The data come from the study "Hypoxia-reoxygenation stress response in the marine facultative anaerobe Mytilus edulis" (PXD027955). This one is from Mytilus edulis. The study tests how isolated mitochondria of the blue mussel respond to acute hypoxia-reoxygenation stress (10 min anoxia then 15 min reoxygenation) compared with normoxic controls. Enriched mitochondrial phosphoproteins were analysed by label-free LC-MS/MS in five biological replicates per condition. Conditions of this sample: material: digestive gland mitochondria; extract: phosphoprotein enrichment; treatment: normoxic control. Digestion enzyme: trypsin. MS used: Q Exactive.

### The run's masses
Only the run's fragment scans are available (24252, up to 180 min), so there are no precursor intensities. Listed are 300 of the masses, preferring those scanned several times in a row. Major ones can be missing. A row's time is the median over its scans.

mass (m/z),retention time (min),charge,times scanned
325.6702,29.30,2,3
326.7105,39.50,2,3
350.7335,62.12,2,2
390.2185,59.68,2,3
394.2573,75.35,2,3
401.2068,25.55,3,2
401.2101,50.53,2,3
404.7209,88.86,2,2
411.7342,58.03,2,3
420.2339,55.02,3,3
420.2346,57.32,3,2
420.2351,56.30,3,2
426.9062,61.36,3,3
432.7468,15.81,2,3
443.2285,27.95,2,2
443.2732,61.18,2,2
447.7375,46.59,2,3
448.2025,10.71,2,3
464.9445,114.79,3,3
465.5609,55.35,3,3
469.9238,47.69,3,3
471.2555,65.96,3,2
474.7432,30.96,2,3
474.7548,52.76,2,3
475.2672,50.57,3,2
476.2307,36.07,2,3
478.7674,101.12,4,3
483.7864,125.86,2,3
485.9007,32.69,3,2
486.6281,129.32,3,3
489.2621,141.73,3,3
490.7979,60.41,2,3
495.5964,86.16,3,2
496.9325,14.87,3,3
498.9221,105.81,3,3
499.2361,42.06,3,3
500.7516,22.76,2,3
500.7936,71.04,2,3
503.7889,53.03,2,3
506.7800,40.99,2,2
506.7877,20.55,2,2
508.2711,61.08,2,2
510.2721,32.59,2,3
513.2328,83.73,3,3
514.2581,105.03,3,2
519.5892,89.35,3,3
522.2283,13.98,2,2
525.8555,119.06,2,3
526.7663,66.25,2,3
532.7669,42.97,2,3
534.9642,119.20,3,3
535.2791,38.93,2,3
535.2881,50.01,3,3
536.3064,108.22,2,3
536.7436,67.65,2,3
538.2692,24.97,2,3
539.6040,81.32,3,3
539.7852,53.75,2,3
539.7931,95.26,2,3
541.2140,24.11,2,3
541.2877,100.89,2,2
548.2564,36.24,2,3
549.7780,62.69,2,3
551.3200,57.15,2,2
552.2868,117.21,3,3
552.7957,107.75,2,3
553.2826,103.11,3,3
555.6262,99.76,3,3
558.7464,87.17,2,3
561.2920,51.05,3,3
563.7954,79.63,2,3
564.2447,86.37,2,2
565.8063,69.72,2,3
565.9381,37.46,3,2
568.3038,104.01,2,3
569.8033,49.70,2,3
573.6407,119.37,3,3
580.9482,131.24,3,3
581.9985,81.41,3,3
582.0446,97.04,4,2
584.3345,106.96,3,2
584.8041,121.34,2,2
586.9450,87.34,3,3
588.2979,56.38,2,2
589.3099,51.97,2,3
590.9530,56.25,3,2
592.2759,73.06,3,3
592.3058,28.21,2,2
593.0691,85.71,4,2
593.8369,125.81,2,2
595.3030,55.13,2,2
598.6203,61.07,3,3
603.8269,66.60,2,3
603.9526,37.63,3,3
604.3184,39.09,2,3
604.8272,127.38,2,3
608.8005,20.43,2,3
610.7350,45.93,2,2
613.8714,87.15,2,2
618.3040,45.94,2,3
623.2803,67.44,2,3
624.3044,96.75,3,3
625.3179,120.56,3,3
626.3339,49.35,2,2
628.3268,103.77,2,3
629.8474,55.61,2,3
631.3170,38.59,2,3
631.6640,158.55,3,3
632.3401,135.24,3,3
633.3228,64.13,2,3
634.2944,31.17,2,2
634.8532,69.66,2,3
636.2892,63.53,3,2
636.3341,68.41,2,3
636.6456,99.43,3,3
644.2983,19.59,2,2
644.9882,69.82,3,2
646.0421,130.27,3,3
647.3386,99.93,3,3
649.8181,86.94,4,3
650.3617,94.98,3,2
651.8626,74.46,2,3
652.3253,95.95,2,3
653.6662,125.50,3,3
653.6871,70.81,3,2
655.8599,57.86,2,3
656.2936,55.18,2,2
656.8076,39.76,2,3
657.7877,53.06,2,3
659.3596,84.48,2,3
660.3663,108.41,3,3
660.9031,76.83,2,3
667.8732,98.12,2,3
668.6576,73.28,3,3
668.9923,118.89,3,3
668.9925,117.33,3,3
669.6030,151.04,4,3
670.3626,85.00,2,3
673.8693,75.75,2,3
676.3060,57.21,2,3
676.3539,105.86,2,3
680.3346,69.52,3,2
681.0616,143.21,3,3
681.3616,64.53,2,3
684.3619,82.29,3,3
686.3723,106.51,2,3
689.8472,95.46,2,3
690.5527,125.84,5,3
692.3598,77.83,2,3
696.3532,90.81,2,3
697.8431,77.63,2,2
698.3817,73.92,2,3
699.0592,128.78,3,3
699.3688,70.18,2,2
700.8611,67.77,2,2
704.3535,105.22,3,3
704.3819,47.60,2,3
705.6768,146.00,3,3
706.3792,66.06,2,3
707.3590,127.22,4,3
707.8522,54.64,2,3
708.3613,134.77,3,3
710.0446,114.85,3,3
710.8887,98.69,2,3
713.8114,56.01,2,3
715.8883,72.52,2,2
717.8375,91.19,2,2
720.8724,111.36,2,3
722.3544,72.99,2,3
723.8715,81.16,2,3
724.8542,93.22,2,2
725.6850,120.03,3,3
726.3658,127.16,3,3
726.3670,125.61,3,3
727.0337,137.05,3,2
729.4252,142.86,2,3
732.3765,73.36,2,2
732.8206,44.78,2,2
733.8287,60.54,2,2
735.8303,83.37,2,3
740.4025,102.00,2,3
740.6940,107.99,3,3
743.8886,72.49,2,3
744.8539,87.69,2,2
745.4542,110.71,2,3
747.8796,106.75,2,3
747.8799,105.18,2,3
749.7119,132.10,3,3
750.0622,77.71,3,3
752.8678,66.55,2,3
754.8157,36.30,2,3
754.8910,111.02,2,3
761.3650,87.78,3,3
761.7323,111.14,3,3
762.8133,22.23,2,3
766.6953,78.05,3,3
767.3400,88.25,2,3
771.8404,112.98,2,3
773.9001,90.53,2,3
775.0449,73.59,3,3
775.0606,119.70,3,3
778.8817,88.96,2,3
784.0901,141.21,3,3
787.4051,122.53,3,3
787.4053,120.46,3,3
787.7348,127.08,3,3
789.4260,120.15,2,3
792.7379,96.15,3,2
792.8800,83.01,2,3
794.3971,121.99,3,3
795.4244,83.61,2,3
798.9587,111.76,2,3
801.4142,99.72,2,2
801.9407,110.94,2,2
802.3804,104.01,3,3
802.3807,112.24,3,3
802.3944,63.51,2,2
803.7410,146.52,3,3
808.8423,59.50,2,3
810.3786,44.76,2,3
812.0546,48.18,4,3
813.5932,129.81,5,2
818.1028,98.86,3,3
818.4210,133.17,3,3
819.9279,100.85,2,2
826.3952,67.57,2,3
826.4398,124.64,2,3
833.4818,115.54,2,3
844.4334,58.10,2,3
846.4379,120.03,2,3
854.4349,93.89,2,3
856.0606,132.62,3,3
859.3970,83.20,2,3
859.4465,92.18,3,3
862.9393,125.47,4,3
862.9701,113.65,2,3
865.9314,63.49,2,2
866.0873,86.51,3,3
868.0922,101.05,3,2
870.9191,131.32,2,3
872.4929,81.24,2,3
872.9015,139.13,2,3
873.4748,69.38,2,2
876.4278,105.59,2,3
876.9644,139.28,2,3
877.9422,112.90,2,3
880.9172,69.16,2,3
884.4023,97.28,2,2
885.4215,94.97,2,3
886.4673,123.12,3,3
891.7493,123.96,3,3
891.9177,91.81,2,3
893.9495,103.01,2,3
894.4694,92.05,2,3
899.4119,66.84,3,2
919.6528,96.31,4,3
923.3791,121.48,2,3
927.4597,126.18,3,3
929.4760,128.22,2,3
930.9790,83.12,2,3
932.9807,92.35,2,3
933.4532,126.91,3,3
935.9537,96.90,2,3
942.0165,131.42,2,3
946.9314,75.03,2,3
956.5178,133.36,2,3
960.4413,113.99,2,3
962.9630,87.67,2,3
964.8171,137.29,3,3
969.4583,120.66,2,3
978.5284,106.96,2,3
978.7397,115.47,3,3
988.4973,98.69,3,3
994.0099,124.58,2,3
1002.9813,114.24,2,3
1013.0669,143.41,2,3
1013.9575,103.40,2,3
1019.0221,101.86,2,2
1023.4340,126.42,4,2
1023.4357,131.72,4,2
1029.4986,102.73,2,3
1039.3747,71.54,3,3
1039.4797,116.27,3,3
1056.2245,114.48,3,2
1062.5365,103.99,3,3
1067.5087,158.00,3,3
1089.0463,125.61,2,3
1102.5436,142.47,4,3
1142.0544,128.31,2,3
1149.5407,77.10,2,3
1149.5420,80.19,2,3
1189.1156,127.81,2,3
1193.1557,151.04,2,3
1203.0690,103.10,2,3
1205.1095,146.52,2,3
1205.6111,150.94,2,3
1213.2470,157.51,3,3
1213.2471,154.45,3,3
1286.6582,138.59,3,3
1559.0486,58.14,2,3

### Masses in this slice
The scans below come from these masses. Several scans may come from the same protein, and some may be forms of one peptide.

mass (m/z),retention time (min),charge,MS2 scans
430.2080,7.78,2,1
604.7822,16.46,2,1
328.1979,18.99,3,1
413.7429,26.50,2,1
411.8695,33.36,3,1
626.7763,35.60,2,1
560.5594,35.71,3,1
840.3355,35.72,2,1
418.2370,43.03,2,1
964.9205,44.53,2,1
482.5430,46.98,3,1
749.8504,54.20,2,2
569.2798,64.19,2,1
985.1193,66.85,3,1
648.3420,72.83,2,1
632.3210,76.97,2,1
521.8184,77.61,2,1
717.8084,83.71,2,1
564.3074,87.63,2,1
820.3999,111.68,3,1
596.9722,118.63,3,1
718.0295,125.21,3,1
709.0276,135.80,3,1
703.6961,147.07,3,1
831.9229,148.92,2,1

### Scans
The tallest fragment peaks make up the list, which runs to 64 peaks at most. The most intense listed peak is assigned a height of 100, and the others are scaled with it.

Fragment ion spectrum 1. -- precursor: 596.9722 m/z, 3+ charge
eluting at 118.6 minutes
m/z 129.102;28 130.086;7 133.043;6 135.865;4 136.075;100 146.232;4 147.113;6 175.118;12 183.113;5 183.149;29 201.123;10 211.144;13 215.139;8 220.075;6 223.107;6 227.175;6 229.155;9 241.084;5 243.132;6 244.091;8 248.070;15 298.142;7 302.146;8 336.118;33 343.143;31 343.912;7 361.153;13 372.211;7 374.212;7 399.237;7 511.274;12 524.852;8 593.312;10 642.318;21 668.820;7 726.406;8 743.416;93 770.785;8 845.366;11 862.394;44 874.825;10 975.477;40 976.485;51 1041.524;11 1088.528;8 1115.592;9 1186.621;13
Leading candidate: none found

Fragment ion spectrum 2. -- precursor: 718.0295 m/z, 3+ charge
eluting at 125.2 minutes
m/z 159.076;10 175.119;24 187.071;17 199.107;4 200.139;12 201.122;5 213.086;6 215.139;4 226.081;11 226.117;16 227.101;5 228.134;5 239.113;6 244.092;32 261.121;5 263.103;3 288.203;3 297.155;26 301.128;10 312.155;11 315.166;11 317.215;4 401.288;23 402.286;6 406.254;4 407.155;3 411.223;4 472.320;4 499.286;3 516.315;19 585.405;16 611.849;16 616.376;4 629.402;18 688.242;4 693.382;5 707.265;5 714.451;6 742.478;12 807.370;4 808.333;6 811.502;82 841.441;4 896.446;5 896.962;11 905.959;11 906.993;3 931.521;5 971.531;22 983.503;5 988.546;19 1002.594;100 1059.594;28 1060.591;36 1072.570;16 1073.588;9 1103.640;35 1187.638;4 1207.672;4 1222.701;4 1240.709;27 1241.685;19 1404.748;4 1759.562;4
Leading candidate: ADGVENYYHTPYLIDLIR
Confidence: very strong
Alternative assignments: -
Annotation:
* 1002.594 = y8
* 1103.640 = y9
* 244.092 = b3
* 1240.709 = y10
* 175.119 = y1
* 401.288 = y3
* 516.315 = y4
* 629.402 = y5
* 187.071 = b2
* 611.849 = y10-H2O++
* 742.478 = y6
* 896.962 = y14-NH3++
* 226.081 = b3-H2O
* 159.076 = a2
* 301.128 = internal YH
* 239.113 = internal HT
* 896.446 = y14-H2O++
* 693.382 = y11-H2O++
* 261.121 = internal PY
* 983.503 = y16++
* 199.107 = internal TP
* 1222.701 = y10-H2O
* 407.155 = internal ENY
* 288.203 = y2
* 499.286 = y4-NH3
Further peaks fit a co-eluting peptide: ENC[Carbamidomethyl]SNTFDITC[Carbamidomethyl]PELALIR (3+, m/z 718.34): y4 472.320, y5 585.405, y6 714.451, y7 811.502, y8 971.531

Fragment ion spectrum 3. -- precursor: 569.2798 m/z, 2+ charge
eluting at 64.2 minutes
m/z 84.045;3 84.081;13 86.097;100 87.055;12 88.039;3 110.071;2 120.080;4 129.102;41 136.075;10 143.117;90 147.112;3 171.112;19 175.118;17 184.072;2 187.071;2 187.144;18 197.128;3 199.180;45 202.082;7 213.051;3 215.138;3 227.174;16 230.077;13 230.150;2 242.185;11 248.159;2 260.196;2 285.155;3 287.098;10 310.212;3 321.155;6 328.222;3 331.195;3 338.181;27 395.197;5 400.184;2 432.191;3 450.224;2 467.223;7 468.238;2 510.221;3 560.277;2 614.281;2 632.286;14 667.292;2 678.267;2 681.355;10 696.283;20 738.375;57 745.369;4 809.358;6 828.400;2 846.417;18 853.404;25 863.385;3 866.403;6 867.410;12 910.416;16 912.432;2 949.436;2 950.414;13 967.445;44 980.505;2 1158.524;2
Leading candidate: GINDGLTEYR
Confidence: very strong
Alternative assignments: -
Annotation:
* 86.097 = L/I immonium
* 143.117 = a2
* 738.375 = y6
* 967.445 = y8
* 338.181 = y2
* 853.404 = y7
* 171.112 = b2
* 187.144 = internal LT-CO
* 175.118 = y1
* 230.077 = internal ND
* 950.414 = y8-NH3
* 87.055 = N immonium
* 681.355 = y5
* 287.098 = internal NDG
* 136.075 = Y immonium
* 467.223 = y3
* 202.082 = internal ND-CO
* 321.155 = y2-NH3
* 215.138 = internal LT
* 88.039 = D immonium
* 197.128 = internal LT-H2O
* 285.155 = b3
* 84.045 = E-H2O immonium
* 949.436 = y8-H2O
* 400.184 = b4
* 560.277 = precursor-H2O++
Further peaks fit a co-eluting peptide: LITLGEDM[Oxidation]TK (2+, m/z 568.80): y1 147.112, b2 227.174, y2 248.159, b3 328.222, y3 395.197, y4 510.221, y6 696.283, y8 910.416

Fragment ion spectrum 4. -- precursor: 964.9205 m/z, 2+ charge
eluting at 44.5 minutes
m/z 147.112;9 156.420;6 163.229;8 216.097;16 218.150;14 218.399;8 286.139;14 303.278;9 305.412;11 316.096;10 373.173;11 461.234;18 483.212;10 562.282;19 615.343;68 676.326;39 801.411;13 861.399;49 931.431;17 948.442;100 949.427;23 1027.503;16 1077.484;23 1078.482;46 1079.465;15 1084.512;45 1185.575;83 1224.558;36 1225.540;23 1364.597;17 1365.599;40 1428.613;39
Leading candidate: LGDSQGM[Oxidation]FESGQNTNEAK
Confidence: very strong
Alternative assignments: -
Annotation:
* 948.442 = y9
* 861.399 = y8
* 676.326 = y6
* 1428.613 = y13
* 1224.558 = y11
* 1077.484 = y10
* 562.282 = y5
* 461.234 = y4
* 216.097 = internal SQ
* 286.139 = b3
* 218.150 = y2
* 373.173 = b4
* 483.212 = b5-H2O
* 147.112 = y1

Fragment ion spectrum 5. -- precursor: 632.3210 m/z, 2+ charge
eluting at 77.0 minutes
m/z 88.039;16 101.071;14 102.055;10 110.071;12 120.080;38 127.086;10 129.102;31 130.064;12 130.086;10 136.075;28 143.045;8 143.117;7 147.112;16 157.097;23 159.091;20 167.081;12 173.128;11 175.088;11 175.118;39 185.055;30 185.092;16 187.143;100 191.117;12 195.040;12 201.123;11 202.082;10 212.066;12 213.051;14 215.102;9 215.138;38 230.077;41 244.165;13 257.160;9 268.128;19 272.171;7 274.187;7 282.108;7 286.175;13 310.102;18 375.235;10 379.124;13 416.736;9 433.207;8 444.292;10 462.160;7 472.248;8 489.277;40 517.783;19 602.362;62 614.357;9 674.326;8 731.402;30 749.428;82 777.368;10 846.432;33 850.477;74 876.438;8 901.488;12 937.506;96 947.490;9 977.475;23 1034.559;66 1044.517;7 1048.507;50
Leading candidate: DNPSTFINTVR
Confidence: very strong
Alternative assignments: -
Annotation:
* 937.506 = y8
* 749.428 = y6
* 850.477 = y7
* 1034.559 = y9
* 602.362 = y5
* 230.077 = b2
* 489.277 = y4
* 175.118 = y1
* 120.080 = F immonium
* 157.097 = internal PS-CO
* 517.783 = y9++
* 310.102 = b3-NH3
* 185.092 = internal PS
* 88.039 = a1
* 213.051 = b2-NH3
* 167.081 = internal PS-H2O
* 212.066 = b2-H2O
* 201.123 = internal TV
* 173.128 = internal TV-CO
* 202.082 = a2
* 375.235 = y3
* 257.160 = y2-NH3
* 416.736 = y7-H2O++
* 472.248 = y4-NH3
* 433.207 = internal PSTF
* 274.187 = y2

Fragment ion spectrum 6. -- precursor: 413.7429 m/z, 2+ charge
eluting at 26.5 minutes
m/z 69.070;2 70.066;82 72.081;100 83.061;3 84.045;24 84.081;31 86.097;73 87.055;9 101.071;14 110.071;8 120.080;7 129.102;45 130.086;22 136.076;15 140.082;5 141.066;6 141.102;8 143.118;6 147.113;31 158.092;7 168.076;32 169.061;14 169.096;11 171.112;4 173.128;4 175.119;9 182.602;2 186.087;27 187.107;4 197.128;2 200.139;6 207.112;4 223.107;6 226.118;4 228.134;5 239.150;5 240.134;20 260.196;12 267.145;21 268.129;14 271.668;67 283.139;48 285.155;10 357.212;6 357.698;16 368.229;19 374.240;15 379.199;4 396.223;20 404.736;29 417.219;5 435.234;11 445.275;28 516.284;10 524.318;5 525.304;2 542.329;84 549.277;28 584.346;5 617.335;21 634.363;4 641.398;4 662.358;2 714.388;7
Leading candidate: QGVPANLK
Confidence: very strong
Alternative assignments: -
Annotation:
* 72.081 = V immonium
* 542.329 = y5
* 70.066 = P immonium
* 86.097 = L/I immonium
* 271.668 = y5++
* 283.139 = internal PAN
* 129.102 = y1-H2O
* 168.076 = b2-H2O
* 84.081 = K-NH3 immonium
* 147.113 = y1
* 404.736 = precursor-H2O++
* 549.277 = b6-H2O
* 445.275 = y4
* 186.087 = b2
* 84.045 = Q-NH3 immonium
* 130.086 = y1-NH3
* 267.145 = b3-H2O
* 396.223 = internal PANL
* 374.240 = y3
* 169.061 = b2-NH3
* 268.129 = b3-NH3
* 101.071 = a1
* 260.196 = y2
* 169.096 = internal PA
* 435.234 = b5-H2O
* 285.155 = b3
* 87.055 = N immonium
* 141.102 = internal PA-CO
* 158.092 = a2
* 200.139 = internal NL-CO
* 357.212 = y3-NH3
* 228.134 = internal NL
* 641.398 = y6
* 525.304 = y5-NH3
* 197.128 = internal VP
* 662.358 = b7-H2O
Further peaks fit a co-eluting peptide: LPTVNQR (2+, m/z 414.24): y1 175.119, y3 417.219, y4 516.284, y5 617.335, y6 714.388

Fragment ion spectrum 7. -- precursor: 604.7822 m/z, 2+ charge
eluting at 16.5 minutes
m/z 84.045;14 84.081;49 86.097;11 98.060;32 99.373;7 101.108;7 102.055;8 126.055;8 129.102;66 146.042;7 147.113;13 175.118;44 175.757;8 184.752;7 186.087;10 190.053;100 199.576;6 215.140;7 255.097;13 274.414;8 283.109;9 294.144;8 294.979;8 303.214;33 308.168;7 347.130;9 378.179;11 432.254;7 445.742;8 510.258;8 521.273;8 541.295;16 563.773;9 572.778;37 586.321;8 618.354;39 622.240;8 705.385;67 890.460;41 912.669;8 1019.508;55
Leading candidate: [Acetyl]-M[Oxidation]EGQSSVEKR
Confidence: very strong
Alternative assignments: -
Annotation:
* 190.053 = b1
* 705.385 = y6
* 1019.508 = y9
* 84.081 = K-NH3 immonium
* 175.118 = y1
* 890.460 = y8
* 618.354 = y5
* 572.778 = precursor-CH4SO++
* 303.214 = y2
* 84.045 = E-H2O immonium
* 255.097 = b2-CH4SO
* 186.087 = internal GQ
* 445.742 = y8++
* 102.055 = E immonium
* 510.258 = y9++
* 432.254 = y3
* 101.108 = K immonium

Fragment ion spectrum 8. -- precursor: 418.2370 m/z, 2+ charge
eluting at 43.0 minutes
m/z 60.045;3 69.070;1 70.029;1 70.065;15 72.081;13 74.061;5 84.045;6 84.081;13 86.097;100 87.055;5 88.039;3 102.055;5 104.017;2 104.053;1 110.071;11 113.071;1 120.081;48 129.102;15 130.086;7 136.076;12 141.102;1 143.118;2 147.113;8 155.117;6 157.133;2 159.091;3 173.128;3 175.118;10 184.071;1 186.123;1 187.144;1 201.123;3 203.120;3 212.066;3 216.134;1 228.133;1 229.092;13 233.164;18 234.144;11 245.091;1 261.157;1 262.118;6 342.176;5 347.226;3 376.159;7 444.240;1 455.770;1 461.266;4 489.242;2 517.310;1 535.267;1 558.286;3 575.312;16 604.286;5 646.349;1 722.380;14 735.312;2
Leading candidate: LFNNISK
Confidence: strong
Alternative assignments: FLNNLSK (very weak)
The fragments do not clearly separate these candidates.
Annotation under the best match:
* 86.097 = L/I immonium
* 120.081 = F immonium
* 233.164 = a2
* 575.312 = y5
* 129.102 = y1-H2O
* 722.380 = y6
* 84.081 = K-NH3 immonium
* 229.092 = internal NN
* 234.144 = y2
* 147.113 = y1
* 130.086 = y1-NH3
* 376.159 = internal FNN
* 262.118 = internal FN
* 342.176 = internal NNI
* 87.055 = N immonium
* 461.266 = y4
* 558.286 = y5-NH3
* 347.226 = y3
* 173.128 = internal IS-CO
* 201.123 = internal IS
* 60.045 = S immonium
* 489.242 = b4
* 216.134 = y2-H2O
* 261.157 = b2
* 444.240 = y4-NH3
* 228.133 = internal NI

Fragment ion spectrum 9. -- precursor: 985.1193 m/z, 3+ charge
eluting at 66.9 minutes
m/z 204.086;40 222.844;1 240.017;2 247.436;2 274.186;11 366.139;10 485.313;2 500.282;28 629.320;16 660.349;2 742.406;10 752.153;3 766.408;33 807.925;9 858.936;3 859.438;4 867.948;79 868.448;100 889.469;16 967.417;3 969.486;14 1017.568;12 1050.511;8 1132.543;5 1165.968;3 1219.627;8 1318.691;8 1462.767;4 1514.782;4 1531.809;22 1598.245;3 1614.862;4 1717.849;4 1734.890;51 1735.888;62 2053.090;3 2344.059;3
Leading candidate: VNVSDKFIEPEVR, glycosylated (about 1420 Da of glycan, composition uncertain), taking the precursor as the M+2 isotope peak
Confidence: strong
Alternative assignments: -
Annotation:
* 868.448 = Y1++ isotope
* 867.948 = Y1++
* 1735.888 = Y1 isotope
* 1734.890 = Y1
* 204.086 = oxonium HexNAc
* 766.408 = Y0++
* 500.282 = y4
* 1531.809 = Y0
* 889.469 = y7
* 629.320 = y5
* 969.486 = Y2++
* 1017.568 = y8
* 274.186 = y2
* 742.406 = y6
* 366.139 = oxonium HexHexNAc
* 1219.627 = y10
* 1050.511 = Y3++
* 1318.691 = y11

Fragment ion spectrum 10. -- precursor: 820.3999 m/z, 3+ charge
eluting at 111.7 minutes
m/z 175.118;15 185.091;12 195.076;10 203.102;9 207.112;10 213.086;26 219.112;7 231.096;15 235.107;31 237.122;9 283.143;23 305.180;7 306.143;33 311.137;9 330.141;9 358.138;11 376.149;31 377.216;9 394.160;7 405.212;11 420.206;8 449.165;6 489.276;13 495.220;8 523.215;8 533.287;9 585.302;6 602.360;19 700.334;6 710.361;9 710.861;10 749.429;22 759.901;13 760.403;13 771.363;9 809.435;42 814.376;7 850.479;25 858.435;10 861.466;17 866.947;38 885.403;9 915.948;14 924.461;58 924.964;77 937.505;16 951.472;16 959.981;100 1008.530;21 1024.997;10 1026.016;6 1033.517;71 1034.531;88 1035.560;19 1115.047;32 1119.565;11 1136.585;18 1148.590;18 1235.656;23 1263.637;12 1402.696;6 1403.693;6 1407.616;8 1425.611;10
Against scan 5, this peptide measures about 1195.55 Da heavier. Shared peaks include that scan's y1, y4, y5, y6, y7 and y8. Shifted by that mass: that scan's b2 to 1425.611 (b12 here).
Leading candidate: ETYFADDVVRDNPSTFINTVR
Confidence: very strong
Alternative assignments: -
Annotation:
* 959.981 = y17++
* 924.964 = y16++ isotope
* 1033.517 = y18++
* 924.461 = y16++
* 809.435 = y14++
* 866.947 = y15++
* 1115.047 = y19++
* 376.149 = b3-H2O
* 213.086 = b2-H2O
* 850.479 = y7
* 283.143 = internal YF-CO
* 749.429 = y6
* 602.360 = y5
* 951.472 = y17-NH3++
* 937.505 = y8
* 175.118 = y1
* 231.096 = b2
* 915.948 = y16-NH3++
* 760.403 = y13++ isotope
* 489.276 = y4
* 759.901 = y13++
* 1263.637 = y11
* 185.091 = internal PS
* 1425.611 = b12
* 710.861 = y12++ isotope
* 1024.997 = y18-NH3++
* 858.435 = y15-NH3++
* 710.361 = y12++
* 203.102 = a2
* 311.137 = internal YF
* 1407.616 = b12-H2O
* 523.215 = b4-H2O
* 219.112 = internal FA
* 394.160 = b3
* 1403.693 = y12-NH3 isotope
* 1402.696 = y12-NH3
* 449.165 = internal FADD

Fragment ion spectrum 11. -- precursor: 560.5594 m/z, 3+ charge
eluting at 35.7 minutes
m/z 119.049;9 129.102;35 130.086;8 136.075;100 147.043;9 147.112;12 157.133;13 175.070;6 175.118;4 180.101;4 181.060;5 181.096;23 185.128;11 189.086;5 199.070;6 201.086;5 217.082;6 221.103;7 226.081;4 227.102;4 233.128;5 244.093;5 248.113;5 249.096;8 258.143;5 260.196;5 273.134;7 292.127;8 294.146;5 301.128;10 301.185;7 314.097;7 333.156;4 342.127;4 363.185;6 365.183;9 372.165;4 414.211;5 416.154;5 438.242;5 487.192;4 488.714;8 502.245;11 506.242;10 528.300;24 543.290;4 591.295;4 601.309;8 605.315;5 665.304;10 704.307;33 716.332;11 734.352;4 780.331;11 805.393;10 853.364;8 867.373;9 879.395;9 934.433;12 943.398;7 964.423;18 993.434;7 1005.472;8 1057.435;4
Leading candidate: YQDSENYDYHAM[Oxidation]K
Confidence: very strong
Alternative assignments: -
Annotation:
* 136.075 = Y immonium
* 129.102 = y1-H2O
* 147.112 = y1
* 716.332 = y6-CH4SO
* 780.331 = y6
* 502.245 = y4
* 665.304 = y5
* 879.395 = y7-CH4SO
* 365.183 = y3
* 292.127 = b2
* 601.309 = y5-CH4SO
* 130.086 = y1-NH3
* 993.434 = y8-CH4SO
* 943.398 = y7
* 301.185 = y3-CH4SO
* 438.242 = y4-CH4SO
* 294.146 = y2
* 416.154 = internal DYH
* 372.165 = internal YHA
* 333.156 = y5++
* 487.192 = internal DYHA
* 1057.435 = y8

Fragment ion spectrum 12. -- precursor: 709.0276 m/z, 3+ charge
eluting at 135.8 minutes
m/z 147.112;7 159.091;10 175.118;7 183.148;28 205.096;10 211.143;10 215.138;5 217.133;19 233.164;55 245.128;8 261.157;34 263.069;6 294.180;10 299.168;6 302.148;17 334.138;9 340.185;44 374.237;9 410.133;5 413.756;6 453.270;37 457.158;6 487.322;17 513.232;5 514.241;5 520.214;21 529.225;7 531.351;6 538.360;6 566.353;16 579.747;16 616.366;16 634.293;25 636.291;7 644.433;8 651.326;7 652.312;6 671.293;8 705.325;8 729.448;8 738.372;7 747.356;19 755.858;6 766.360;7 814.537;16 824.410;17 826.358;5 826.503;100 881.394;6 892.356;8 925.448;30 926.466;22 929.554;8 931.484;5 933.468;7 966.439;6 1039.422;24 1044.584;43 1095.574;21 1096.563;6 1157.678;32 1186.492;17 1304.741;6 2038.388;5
Leading candidate: FGEWEKDM[Oxidation]FIPIELLNK
Confidence: very strong
Alternative assignments: -
Annotation:
* 826.503 = y7
* 340.185 = internal PIE
* 453.270 = internal IPIE
* 261.157 = y2
* 1039.422 = b8
* 520.214 = b4
* 487.322 = y4
* 1186.492 = b9
* 616.366 = y5
* 566.353 = internal PIELL
* 205.096 = b2
* 159.091 = W immonium
* 334.138 = b3
* 374.237 = y3
* 729.448 = y6
* 147.112 = y1
* 413.756 = y7++
* 410.133 = internal DM[Oxidation]F

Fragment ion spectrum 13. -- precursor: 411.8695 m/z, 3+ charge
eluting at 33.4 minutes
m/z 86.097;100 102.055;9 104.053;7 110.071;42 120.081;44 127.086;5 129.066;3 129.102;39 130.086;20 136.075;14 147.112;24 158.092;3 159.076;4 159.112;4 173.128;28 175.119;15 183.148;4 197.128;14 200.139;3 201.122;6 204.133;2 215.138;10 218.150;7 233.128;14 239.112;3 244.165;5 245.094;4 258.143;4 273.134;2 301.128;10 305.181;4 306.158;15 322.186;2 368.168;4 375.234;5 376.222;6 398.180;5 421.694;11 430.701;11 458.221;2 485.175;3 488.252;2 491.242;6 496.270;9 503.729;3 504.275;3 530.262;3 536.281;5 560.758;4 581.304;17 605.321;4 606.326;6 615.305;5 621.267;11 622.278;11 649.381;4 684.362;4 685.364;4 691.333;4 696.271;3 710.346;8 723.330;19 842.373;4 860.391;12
Leading candidate: IPYHTMDASAK
Confidence: very strong
Alternative assignments: -
Annotation:
* 86.097 = L/I immonium
* 110.071 = H immonium
* 129.102 = y1-H2O
* 147.112 = y1
* 130.086 = y1-NH3
* 723.330 = y7
* 136.075 = Y immonium
* 860.391 = y8
* 622.278 = y6
* 430.701 = y8++
* 421.694 = y8-H2O++
* 301.128 = internal YH
* 104.053 = M immonium
* 218.150 = y2
* 376.222 = y4
* 201.122 = y2-NH3
* 491.242 = y5
* 398.180 = internal PYH
* 183.148 = a2
* 305.181 = y3
* 842.373 = y8-H2O
* 159.076 = internal AS
* 560.758 = y10++
* 239.112 = internal HT
* 200.139 = y2-H2O
* 273.134 = internal YH-CO

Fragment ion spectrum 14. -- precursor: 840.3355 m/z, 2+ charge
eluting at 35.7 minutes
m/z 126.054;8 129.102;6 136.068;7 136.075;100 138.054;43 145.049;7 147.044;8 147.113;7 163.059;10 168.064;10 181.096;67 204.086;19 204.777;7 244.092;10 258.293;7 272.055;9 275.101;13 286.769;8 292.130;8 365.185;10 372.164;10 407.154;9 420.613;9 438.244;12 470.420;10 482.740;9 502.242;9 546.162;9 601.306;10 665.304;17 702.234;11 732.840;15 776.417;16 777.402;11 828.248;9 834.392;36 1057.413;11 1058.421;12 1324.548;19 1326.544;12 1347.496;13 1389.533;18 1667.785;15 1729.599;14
The same neutral mass as scan 11, at another charge and at about the same time. The peaks in common include scan 11's b2, y1, y3, y4 and y5.
Leading candidate: YQDSENYDYHAM[Oxidation]K
Confidence: very strong
Alternative assignments: -
Annotation:
* 136.075 = Y immonium
* 1324.548 = y11-CH4SO
* 665.304 = y5
* 275.101 = b2-NH3
* 438.244 = y4-CH4SO
* 372.164 = internal YHA
* 365.185 = y3
* 601.306 = y5-CH4SO
* 407.154 = b3
* 502.242 = y4
* 292.130 = b2
* 147.113 = y1
* 129.102 = y1-H2O

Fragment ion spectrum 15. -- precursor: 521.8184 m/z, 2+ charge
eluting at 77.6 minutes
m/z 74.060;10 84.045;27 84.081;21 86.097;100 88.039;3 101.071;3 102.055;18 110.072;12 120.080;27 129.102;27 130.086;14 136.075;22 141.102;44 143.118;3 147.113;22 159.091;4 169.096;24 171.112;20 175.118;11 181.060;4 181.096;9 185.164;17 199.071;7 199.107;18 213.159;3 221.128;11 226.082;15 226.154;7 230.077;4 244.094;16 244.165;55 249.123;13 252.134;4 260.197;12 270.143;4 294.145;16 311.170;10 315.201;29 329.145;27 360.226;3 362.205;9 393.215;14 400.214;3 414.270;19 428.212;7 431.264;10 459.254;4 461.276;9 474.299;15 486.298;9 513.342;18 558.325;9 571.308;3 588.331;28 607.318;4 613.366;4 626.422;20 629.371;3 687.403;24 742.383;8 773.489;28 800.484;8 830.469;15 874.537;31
Leading candidate: APTFLVVAPK
Confidence: very strong
Alternative assignments: -
Annotation:
* 86.097 = L/I immonium
* 244.165 = y2
* 141.102 = a2
* 874.537 = y8
* 315.201 = y3
* 773.489 = y7
* 129.102 = y1-H2O
* 120.080 = F immonium
* 169.096 = b2
* 147.113 = y1
* 84.081 = K-NH3 immonium
* 626.422 = y6
* 171.112 = internal VA
* 414.270 = y4
* 513.342 = y5
* 199.107 = internal PT
* 185.164 = internal LV-CO
* 130.086 = y1-NH3
* 249.123 = internal TF
* 221.128 = internal TF-CO
* 74.060 = T immonium
* 362.205 = internal TFL
* 181.096 = internal PT-H2O
* 461.276 = internal TFLV
* 486.298 = y9++
* 558.325 = internal PTFLV
* 226.154 = y2-H2O
* 270.143 = b3
* 252.134 = b3-H2O
* 143.118 = internal VA-CO
* 360.226 = internal FLV
* 213.159 = internal LV

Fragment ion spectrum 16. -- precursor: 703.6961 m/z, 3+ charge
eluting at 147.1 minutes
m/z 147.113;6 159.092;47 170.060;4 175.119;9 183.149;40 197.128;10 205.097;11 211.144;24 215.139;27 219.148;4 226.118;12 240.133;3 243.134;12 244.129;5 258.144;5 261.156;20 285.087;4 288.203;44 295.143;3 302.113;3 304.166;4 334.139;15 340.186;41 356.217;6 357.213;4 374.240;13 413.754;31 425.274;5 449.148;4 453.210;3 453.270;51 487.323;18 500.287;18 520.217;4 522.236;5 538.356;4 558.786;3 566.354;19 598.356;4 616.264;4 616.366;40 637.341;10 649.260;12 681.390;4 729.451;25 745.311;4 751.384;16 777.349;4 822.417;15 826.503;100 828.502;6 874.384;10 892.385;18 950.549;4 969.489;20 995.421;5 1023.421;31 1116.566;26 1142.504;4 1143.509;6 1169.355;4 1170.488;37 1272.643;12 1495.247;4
Relative to scan 12, this peptide measures about 15.99 Da lighter. Recurring here: that scan's y1, y2, y3, y4, y5, y6, y7 and y7++. Moved by the same mass: scan 12's b8 to 1023.421, b9 to 1170.488.
Leading candidate: FGEWEKDMFIPIELLNK
Confidence: very strong
Alternative assignments: -
Annotation:
* 826.503 = y7
* 453.270 = internal IPIE
* 159.092 = W immonium
* 340.186 = internal PIE
* 183.149 = internal IP-CO
* 616.366 = y5
* 1170.488 = b9
* 1023.421 = b8
* 413.754 = y7++
* 215.139 = internal IE-CO
* 729.451 = y6
* 211.144 = internal IP
* 261.156 = y2
* 566.354 = internal PIELL
* 487.323 = y4
* 892.385 = b7
* 334.139 = b3
* 374.240 = y3
* 243.134 = internal IE
* 649.260 = b5
* 205.097 = b2
* 356.217 = internal IEL
* 147.113 = y1
* 522.236 = internal KDMF
* 258.144 = internal EK
* 995.421 = a8
* 244.129 = y2-NH3
* 598.356 = y5-H2O
* 777.349 = b6
* 520.217 = b4
* 357.213 = y3-NH3
* 240.133 = internal EK-H2O

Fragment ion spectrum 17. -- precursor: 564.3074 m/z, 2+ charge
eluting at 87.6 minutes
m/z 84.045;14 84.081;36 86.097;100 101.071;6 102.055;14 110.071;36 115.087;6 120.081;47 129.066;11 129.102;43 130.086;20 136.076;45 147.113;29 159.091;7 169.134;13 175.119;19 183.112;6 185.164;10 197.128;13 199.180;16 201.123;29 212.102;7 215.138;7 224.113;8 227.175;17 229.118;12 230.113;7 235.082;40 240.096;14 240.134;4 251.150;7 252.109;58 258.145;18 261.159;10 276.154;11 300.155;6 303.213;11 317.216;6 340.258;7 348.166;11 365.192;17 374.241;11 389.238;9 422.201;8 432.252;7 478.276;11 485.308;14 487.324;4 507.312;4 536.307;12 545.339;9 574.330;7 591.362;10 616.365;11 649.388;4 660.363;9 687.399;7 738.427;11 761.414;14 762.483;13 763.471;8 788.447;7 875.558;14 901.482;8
Leading candidate: unidentified
Part of the spectrum fits: NHILLFLEK (2+, m/z 563.84): y1 147.113, b2 252.109, y2 276.154, b3 365.192, y3 389.238, b4 478.276, y4 536.307, b5 591.362, y5 649.388, b6 738.427, y7 875.558

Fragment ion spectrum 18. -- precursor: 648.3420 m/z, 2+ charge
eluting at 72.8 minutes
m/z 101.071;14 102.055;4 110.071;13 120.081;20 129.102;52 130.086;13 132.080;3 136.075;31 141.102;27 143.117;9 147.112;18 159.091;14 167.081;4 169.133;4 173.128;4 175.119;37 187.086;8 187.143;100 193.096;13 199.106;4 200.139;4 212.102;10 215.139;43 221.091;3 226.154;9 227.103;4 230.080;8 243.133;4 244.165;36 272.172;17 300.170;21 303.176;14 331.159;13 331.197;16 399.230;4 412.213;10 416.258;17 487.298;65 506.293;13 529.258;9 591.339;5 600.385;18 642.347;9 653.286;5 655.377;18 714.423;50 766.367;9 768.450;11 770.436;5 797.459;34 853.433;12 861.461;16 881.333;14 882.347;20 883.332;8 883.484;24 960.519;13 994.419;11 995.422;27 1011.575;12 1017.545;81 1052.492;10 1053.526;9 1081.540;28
Leading candidate: TLGYM[Oxidation]NIALQR
Confidence: very strong
Alternative assignments: -
Annotation:
* 187.143 = a2
* 1017.545 = y9-CH4SO
* 487.298 = y4
* 714.423 = y6
* 215.139 = b2
* 175.119 = y1
* 244.165 = a3
* 797.459 = y7-CH4SO
* 136.075 = Y immonium
* 1081.540 = y9
* 600.385 = y5
* 416.258 = y3
* 861.461 = y7
* 101.071 = Q immonium
* 303.176 = y2
* 960.519 = y8-CH4SO
* 399.230 = y3-NH3

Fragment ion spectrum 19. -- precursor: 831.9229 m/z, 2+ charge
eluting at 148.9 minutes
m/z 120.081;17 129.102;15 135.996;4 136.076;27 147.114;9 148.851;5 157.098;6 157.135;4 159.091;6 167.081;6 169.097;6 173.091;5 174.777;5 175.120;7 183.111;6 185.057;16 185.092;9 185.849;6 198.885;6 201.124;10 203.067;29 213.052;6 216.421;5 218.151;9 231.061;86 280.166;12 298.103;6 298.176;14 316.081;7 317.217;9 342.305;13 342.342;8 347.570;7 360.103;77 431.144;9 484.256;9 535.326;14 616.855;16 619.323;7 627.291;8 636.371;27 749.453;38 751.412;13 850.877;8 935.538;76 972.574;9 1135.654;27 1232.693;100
Leading candidate: DDEAPSIWLTAFVAK
Confidence: very strong
Alternative assignments: -
Annotation:
* 1232.693 = y11
* 231.061 = b2
* 360.103 = b3
* 935.538 = y8
* 749.453 = y7
* 203.067 = a2
* 1135.654 = y10
* 636.371 = y6
* 120.081 = F immonium
* 616.855 = y11++
* 129.102 = y1-H2O
* 298.176 = internal PSI
* 535.326 = y5
* 280.166 = internal PSI-H2O
* 201.124 = y2-NH3
* 317.217 = y3
* 218.151 = y2
* 431.144 = b4
* 484.256 = internal PSIW
* 185.092 = internal PS
* 147.114 = y1
* 213.052 = b2-H2O
* 159.091 = W immonium
* 157.098 = internal PS-CO
* 169.097 = internal AP
* 167.081 = internal PS-H2O
* 173.091 = internal TA

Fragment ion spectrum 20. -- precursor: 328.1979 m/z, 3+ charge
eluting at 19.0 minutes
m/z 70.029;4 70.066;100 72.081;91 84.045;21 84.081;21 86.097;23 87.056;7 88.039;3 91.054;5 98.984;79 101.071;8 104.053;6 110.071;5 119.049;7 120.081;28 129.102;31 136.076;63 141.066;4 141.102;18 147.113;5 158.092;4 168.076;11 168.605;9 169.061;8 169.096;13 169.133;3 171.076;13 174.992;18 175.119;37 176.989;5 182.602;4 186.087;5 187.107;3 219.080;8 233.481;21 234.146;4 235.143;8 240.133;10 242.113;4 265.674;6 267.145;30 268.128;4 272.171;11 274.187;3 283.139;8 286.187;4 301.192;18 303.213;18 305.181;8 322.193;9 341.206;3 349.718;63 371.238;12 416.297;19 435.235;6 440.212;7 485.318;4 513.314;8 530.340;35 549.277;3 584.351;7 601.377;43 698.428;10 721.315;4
Relative to scan 6, this peptide measures about 156.10 Da heavier. The peaks in common include that scan's b2. Moved by the same mass: scan 6's y1 to 303.213 (y2 here), y2 to 416.297 (y3 here), y3 to 530.340 (y4 here), y4 to 601.377 (y5 here), y5 to 698.428 (y6 here).
Leading candidate: QGVPANLKR
Confidence: very strong
Alternative assignments: -
Annotation:
* 70.066 = P immonium
* 72.081 = V immonium
* 349.718 = y6++
* 601.377 = y5
* 175.119 = y1
* 530.340 = y4
* 267.145 = b3-H2O
* 86.097 = L/I immonium
* 84.045 = Q-NH3 immonium
* 84.081 = K-NH3 immonium
* 233.481 = y6+++
* 416.297 = y3
* 141.102 = internal PA-CO
* 301.192 = y5++
* 303.213 = y2
* 169.096 = internal PA
* 168.076 = b2-H2O
* 698.428 = y6
* 322.193 = precursor-H2O+++
* 513.314 = y4-NH3
* 101.071 = a1
* 169.061 = b2-NH3
* 283.139 = internal PAN
* 87.056 = N immonium
* 584.351 = y5-NH3
* 435.235 = b5-H2O
* 265.674 = y4++
* 186.087 = b2
* 286.187 = y2-NH3
* 158.092 = a2
* 268.128 = b3-NH3
* 549.277 = b6-H2O
* 341.206 = y6-NH3++

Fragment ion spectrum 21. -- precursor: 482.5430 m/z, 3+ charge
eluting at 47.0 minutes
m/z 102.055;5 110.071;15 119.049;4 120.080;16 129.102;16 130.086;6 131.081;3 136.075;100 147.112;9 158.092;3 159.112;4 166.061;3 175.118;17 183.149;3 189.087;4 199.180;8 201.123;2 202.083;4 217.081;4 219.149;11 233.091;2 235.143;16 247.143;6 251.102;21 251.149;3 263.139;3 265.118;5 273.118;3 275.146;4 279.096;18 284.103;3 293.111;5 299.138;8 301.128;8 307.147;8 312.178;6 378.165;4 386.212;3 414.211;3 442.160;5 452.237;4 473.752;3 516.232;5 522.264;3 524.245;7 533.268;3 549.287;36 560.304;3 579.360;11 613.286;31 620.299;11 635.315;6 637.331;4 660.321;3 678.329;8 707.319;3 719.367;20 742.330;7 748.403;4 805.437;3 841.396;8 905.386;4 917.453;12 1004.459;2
Leading candidate: VYDYYEPGM[Oxidation]HR
Confidence: very strong
Alternative assignments: -
Annotation:
* 136.075 = Y immonium
* 549.287 = y5-CH4SO
* 613.286 = y5
* 175.118 = y1
* 235.143 = a2
* 110.071 = H immonium
* 307.147 = y5++
* 841.396 = y7-CH4SO
* 678.329 = y6-CH4SO
* 742.330 = y6
* 312.178 = y2
* 442.160 = internal YDY
* 516.232 = y4
* 102.055 = E immonium
* 905.386 = y7
* 275.146 = y5-CH4SO++
* 378.165 = b3
* 452.237 = y4-CH4SO
* 158.092 = y1-NH3
* 263.139 = b2
* 1004.459 = y8-CH4SO

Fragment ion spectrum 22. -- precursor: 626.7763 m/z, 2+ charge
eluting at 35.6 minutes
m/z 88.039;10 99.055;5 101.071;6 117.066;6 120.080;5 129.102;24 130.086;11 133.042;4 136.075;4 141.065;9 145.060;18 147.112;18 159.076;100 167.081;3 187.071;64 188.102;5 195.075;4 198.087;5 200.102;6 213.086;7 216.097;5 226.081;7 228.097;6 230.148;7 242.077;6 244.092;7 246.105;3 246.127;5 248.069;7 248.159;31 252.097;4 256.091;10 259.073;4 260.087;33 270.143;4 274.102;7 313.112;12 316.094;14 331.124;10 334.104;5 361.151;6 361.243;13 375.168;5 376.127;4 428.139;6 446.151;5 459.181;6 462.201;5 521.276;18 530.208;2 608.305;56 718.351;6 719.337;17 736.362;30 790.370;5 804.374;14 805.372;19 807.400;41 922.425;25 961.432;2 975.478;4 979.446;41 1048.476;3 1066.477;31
Leading candidate: DASGDAQSC[Carbamidomethyl]ITK
Confidence: very strong
Alternative assignments: -
Annotation:
* 159.076 = a2
* 187.071 = b2
* 608.305 = y5
* 807.400 = y7
* 979.446 = y9
* 260.087 = internal SGD
* 1066.477 = y10
* 248.159 = y2
* 736.362 = y6
* 922.425 = y8
* 129.102 = y1-H2O
* 147.112 = y1
* 145.060 = internal SG
* 521.276 = y4
* 719.337 = y6-NH3
* 361.243 = y3
* 313.112 = b4-H2O
* 130.086 = y1-NH3
* 88.039 = a1
* 331.124 = b4
* 256.091 = b3-H2O
* 230.148 = y2-H2O
* 248.069 = internal SC[Carbamidomethyl]
* 274.102 = b3
* 244.092 = internal GDA
* 200.102 = internal AQ
* 101.071 = Q immonium
* 718.351 = y6-H2O
* 242.077 = internal SGD-H2O
* 117.066 = internal SG-CO
* 428.139 = b5-H2O
* 361.151 = internal SC[Carbamidomethyl]I
* 446.151 = b5
* 188.102 = internal QS-CO
* 462.201 = internal SC[Carbamidomethyl]IT
* 198.087 = internal QS-H2O
* 375.168 = internal C[Carbamidomethyl]IT
* 790.370 = y7-NH3
* 216.097 = internal QS
* 133.042 = C(cam) immonium
* 376.127 = internal QSC[Carbamidomethyl]
* 1048.476 = y10-H2O
* 246.105 = a3
* 961.432 = y9-H2O

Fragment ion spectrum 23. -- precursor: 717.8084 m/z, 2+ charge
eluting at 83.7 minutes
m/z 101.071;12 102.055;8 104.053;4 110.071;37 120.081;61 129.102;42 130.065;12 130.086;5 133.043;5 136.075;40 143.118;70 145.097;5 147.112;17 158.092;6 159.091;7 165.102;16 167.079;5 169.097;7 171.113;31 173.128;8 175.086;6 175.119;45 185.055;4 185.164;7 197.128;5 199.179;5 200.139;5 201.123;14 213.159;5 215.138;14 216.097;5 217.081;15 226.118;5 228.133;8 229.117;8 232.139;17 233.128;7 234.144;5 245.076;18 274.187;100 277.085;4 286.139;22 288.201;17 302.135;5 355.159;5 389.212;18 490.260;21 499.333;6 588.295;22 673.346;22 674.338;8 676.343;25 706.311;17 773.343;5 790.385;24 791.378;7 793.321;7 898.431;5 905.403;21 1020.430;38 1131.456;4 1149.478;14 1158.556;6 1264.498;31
Leading candidate: GLDEDDNWTDVR
Confidence: very strong
Alternative assignments: -
Annotation:
* 274.187 = y2
* 143.118 = a2
* 175.119 = y1
* 1020.430 = y8
* 171.113 = b2
* 1264.498 = y10
* 676.343 = y5
* 790.385 = y6
* 286.139 = b3
* 905.403 = y7
* 490.260 = y4
* 245.076 = internal DE
* 389.212 = y3
* 217.081 = internal TD
* 1149.478 = y9
* 201.123 = internal LD-CO
* 102.055 = E immonium
* 229.117 = internal LD
* 159.091 = W immonium
* 158.092 = y1-NH3
* 1131.456 = y9-H2O

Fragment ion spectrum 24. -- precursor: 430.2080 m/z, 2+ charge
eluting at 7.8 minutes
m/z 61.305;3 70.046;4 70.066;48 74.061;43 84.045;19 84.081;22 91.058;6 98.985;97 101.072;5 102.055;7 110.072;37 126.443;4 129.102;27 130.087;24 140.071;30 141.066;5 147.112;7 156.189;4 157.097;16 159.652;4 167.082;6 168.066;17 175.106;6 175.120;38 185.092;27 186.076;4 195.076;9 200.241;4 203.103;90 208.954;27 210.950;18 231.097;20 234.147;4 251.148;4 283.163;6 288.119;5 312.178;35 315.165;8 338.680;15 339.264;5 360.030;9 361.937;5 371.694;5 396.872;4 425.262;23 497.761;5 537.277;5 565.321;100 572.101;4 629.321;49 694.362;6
Leading candidate: TEGM[Oxidation]IHR
Confidence: very strong
Alternative assignments: -
Annotation:
* 565.321 = y5-CH4SO
* 203.103 = a2
* 629.321 = y5
* 74.061 = a1
* 175.120 = y1
* 110.072 = H immonium
* 312.178 = y2
* 425.262 = y3
* 231.097 = b2
* 84.045 = E-H2O immonium
* 315.165 = y5++
* 102.055 = E immonium
* 283.163 = y5-CH4SO++
* 694.362 = y6-CH4SO
* 288.119 = b3

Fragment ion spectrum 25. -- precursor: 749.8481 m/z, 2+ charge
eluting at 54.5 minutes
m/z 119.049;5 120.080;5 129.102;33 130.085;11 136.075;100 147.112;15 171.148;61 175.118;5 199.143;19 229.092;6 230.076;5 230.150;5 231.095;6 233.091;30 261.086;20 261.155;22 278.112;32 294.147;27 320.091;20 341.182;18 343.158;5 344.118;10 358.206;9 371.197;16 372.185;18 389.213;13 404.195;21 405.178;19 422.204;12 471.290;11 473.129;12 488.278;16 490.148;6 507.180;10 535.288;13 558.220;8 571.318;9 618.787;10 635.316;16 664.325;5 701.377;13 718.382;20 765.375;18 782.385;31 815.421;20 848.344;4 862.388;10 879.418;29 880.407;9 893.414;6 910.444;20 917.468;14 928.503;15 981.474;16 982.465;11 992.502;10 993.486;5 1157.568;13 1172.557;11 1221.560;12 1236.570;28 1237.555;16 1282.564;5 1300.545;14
Leading candidate: YNNDLNTEIQM[Oxidation]K
Confidence: very strong
Alternative assignments: -
Annotation:
* 136.075 = Y immonium
* 129.102 = y1-H2O
* 278.112 = b2
* 879.418 = y7
* 294.147 = y2
* 404.195 = y3-H2O
* 815.421 = y7-CH4SO
* 261.086 = b2-NH3
* 405.178 = y3-NH3
* 765.375 = y6
* 928.503 = y8-CH4SO
* 147.112 = y1
* 1157.568 = y10-CH4SO
* 701.377 = y6-CH4SO
* 535.288 = y4
* 422.204 = y3
* 1221.560 = y10
* 130.085 = y1-NH3
* 471.290 = y4-CH4SO
* 862.388 = y7-NH3
* 992.502 = y8
* 507.180 = b4
* 344.118 = internal NND
* 358.206 = y3-CH4SO
* 490.148 = b4-NH3
* 343.158 = internal NDL
* 664.325 = y5
* 230.150 = y2-CH4SO

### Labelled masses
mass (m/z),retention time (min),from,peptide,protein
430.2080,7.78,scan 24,TEGM[Oxidation]IHR,CD109 (A0A8S3PUP2)
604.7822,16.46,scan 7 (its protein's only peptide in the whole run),[Acetyl]-M[Oxidation]EGQSSVEKR,UspA domain-containing protein (A0A8S3U861) (rests on one peptide)
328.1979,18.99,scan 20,QGVPANLKR,CD109 (A0A8S3PUP2)
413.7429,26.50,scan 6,QGVPANLK,CD109 (A0A8S3PUP2)
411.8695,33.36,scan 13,IPYHTMDASAK,SLC8A (A0A8S3QRW6)
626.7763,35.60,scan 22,DASGDAQSC[Carbamidomethyl]ITK,CD109 (A0A8S3PUP2)
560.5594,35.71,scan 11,YQDSENYDYHAM[Oxidation]K,Uncharacterized protein (A0A8S3T8K3)
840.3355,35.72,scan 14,YQDSENYDYHAM[Oxidation]K,Uncharacterized protein (A0A8S3T8K3)
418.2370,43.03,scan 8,LFNNISK,non-specific serine/threonine protein kinase (A0A8S3SA43)
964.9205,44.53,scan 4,LGDSQGM[Oxidation]FESGQNTNEAK,SLC8A (A0A8S3QRW6)
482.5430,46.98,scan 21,VYDYYEPGM[Oxidation]HR,CD109 (A0A8S3PUP2)
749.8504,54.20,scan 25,YNNDLNTEIQM[Oxidation]K,CD109 (A0A8S3PUP2)
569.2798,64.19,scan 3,GINDGLTEYR,CD109 (A0A8S3PUP2)
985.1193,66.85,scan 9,"VNVSDKFIEPEVR carrying about 1420 Da of N-glycan of unsettled composition, taking the precursor as the M+2 isotope peak",CD109 (A0A8S3PUP2)
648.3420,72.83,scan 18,TLGYM[Oxidation]NIALQR,CD109 (A0A8S3PUP2)
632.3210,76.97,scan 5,DNPSTFINTVR,CD109 (A0A8S3PUP2)
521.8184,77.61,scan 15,APTFLVVAPK,CD109 (A0A8S3PUP2)
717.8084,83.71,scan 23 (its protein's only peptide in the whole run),GLDEDDNWTDVR,BAIAP3 (A0A8S3PVJ2) (rests on one peptide)
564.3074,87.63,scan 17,no label,-
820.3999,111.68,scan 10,ETYFADDVVRDNPSTFINTVR,CD109 (A0A8S3PUP2)
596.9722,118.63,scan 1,no label,-
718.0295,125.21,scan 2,ADGVENYYHTPYLIDLIR,CD109 (A0A8S3PUP2)
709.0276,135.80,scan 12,FGEWEKDM[Oxidation]FIPIELLNK,CD109 (A0A8S3PUP2)
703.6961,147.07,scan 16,FGEWEKDMFIPIELLNK,CD109 (A0A8S3PUP2)
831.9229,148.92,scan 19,DDEAPSIWLTAFVAK,CD109 (A0A8S3PUP2)

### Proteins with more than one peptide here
- Scans 2, 3, 5, 6, 9, 10, 12, 15, 16, 18, 19, 20, 21, 22, 24 and 25: 15 peptides of CD109 (MEDL_2887, A0A8S3PUP2). These scans cover residues 63-72, 465-476, 624-633, 707-713, 897-914, 925-937, 1010-1020, 1036-1050, 1057-1073, 1132-1143, 1198-1218, 1439-1447 and 1490-1500 of its 1558 residues.
- Scans 4 and 13: 2 peptides of SLC8A (MEDL_14092, A0A8S3QRW6). These scans cover residues 488-505 and 557-567 of its 587 residues.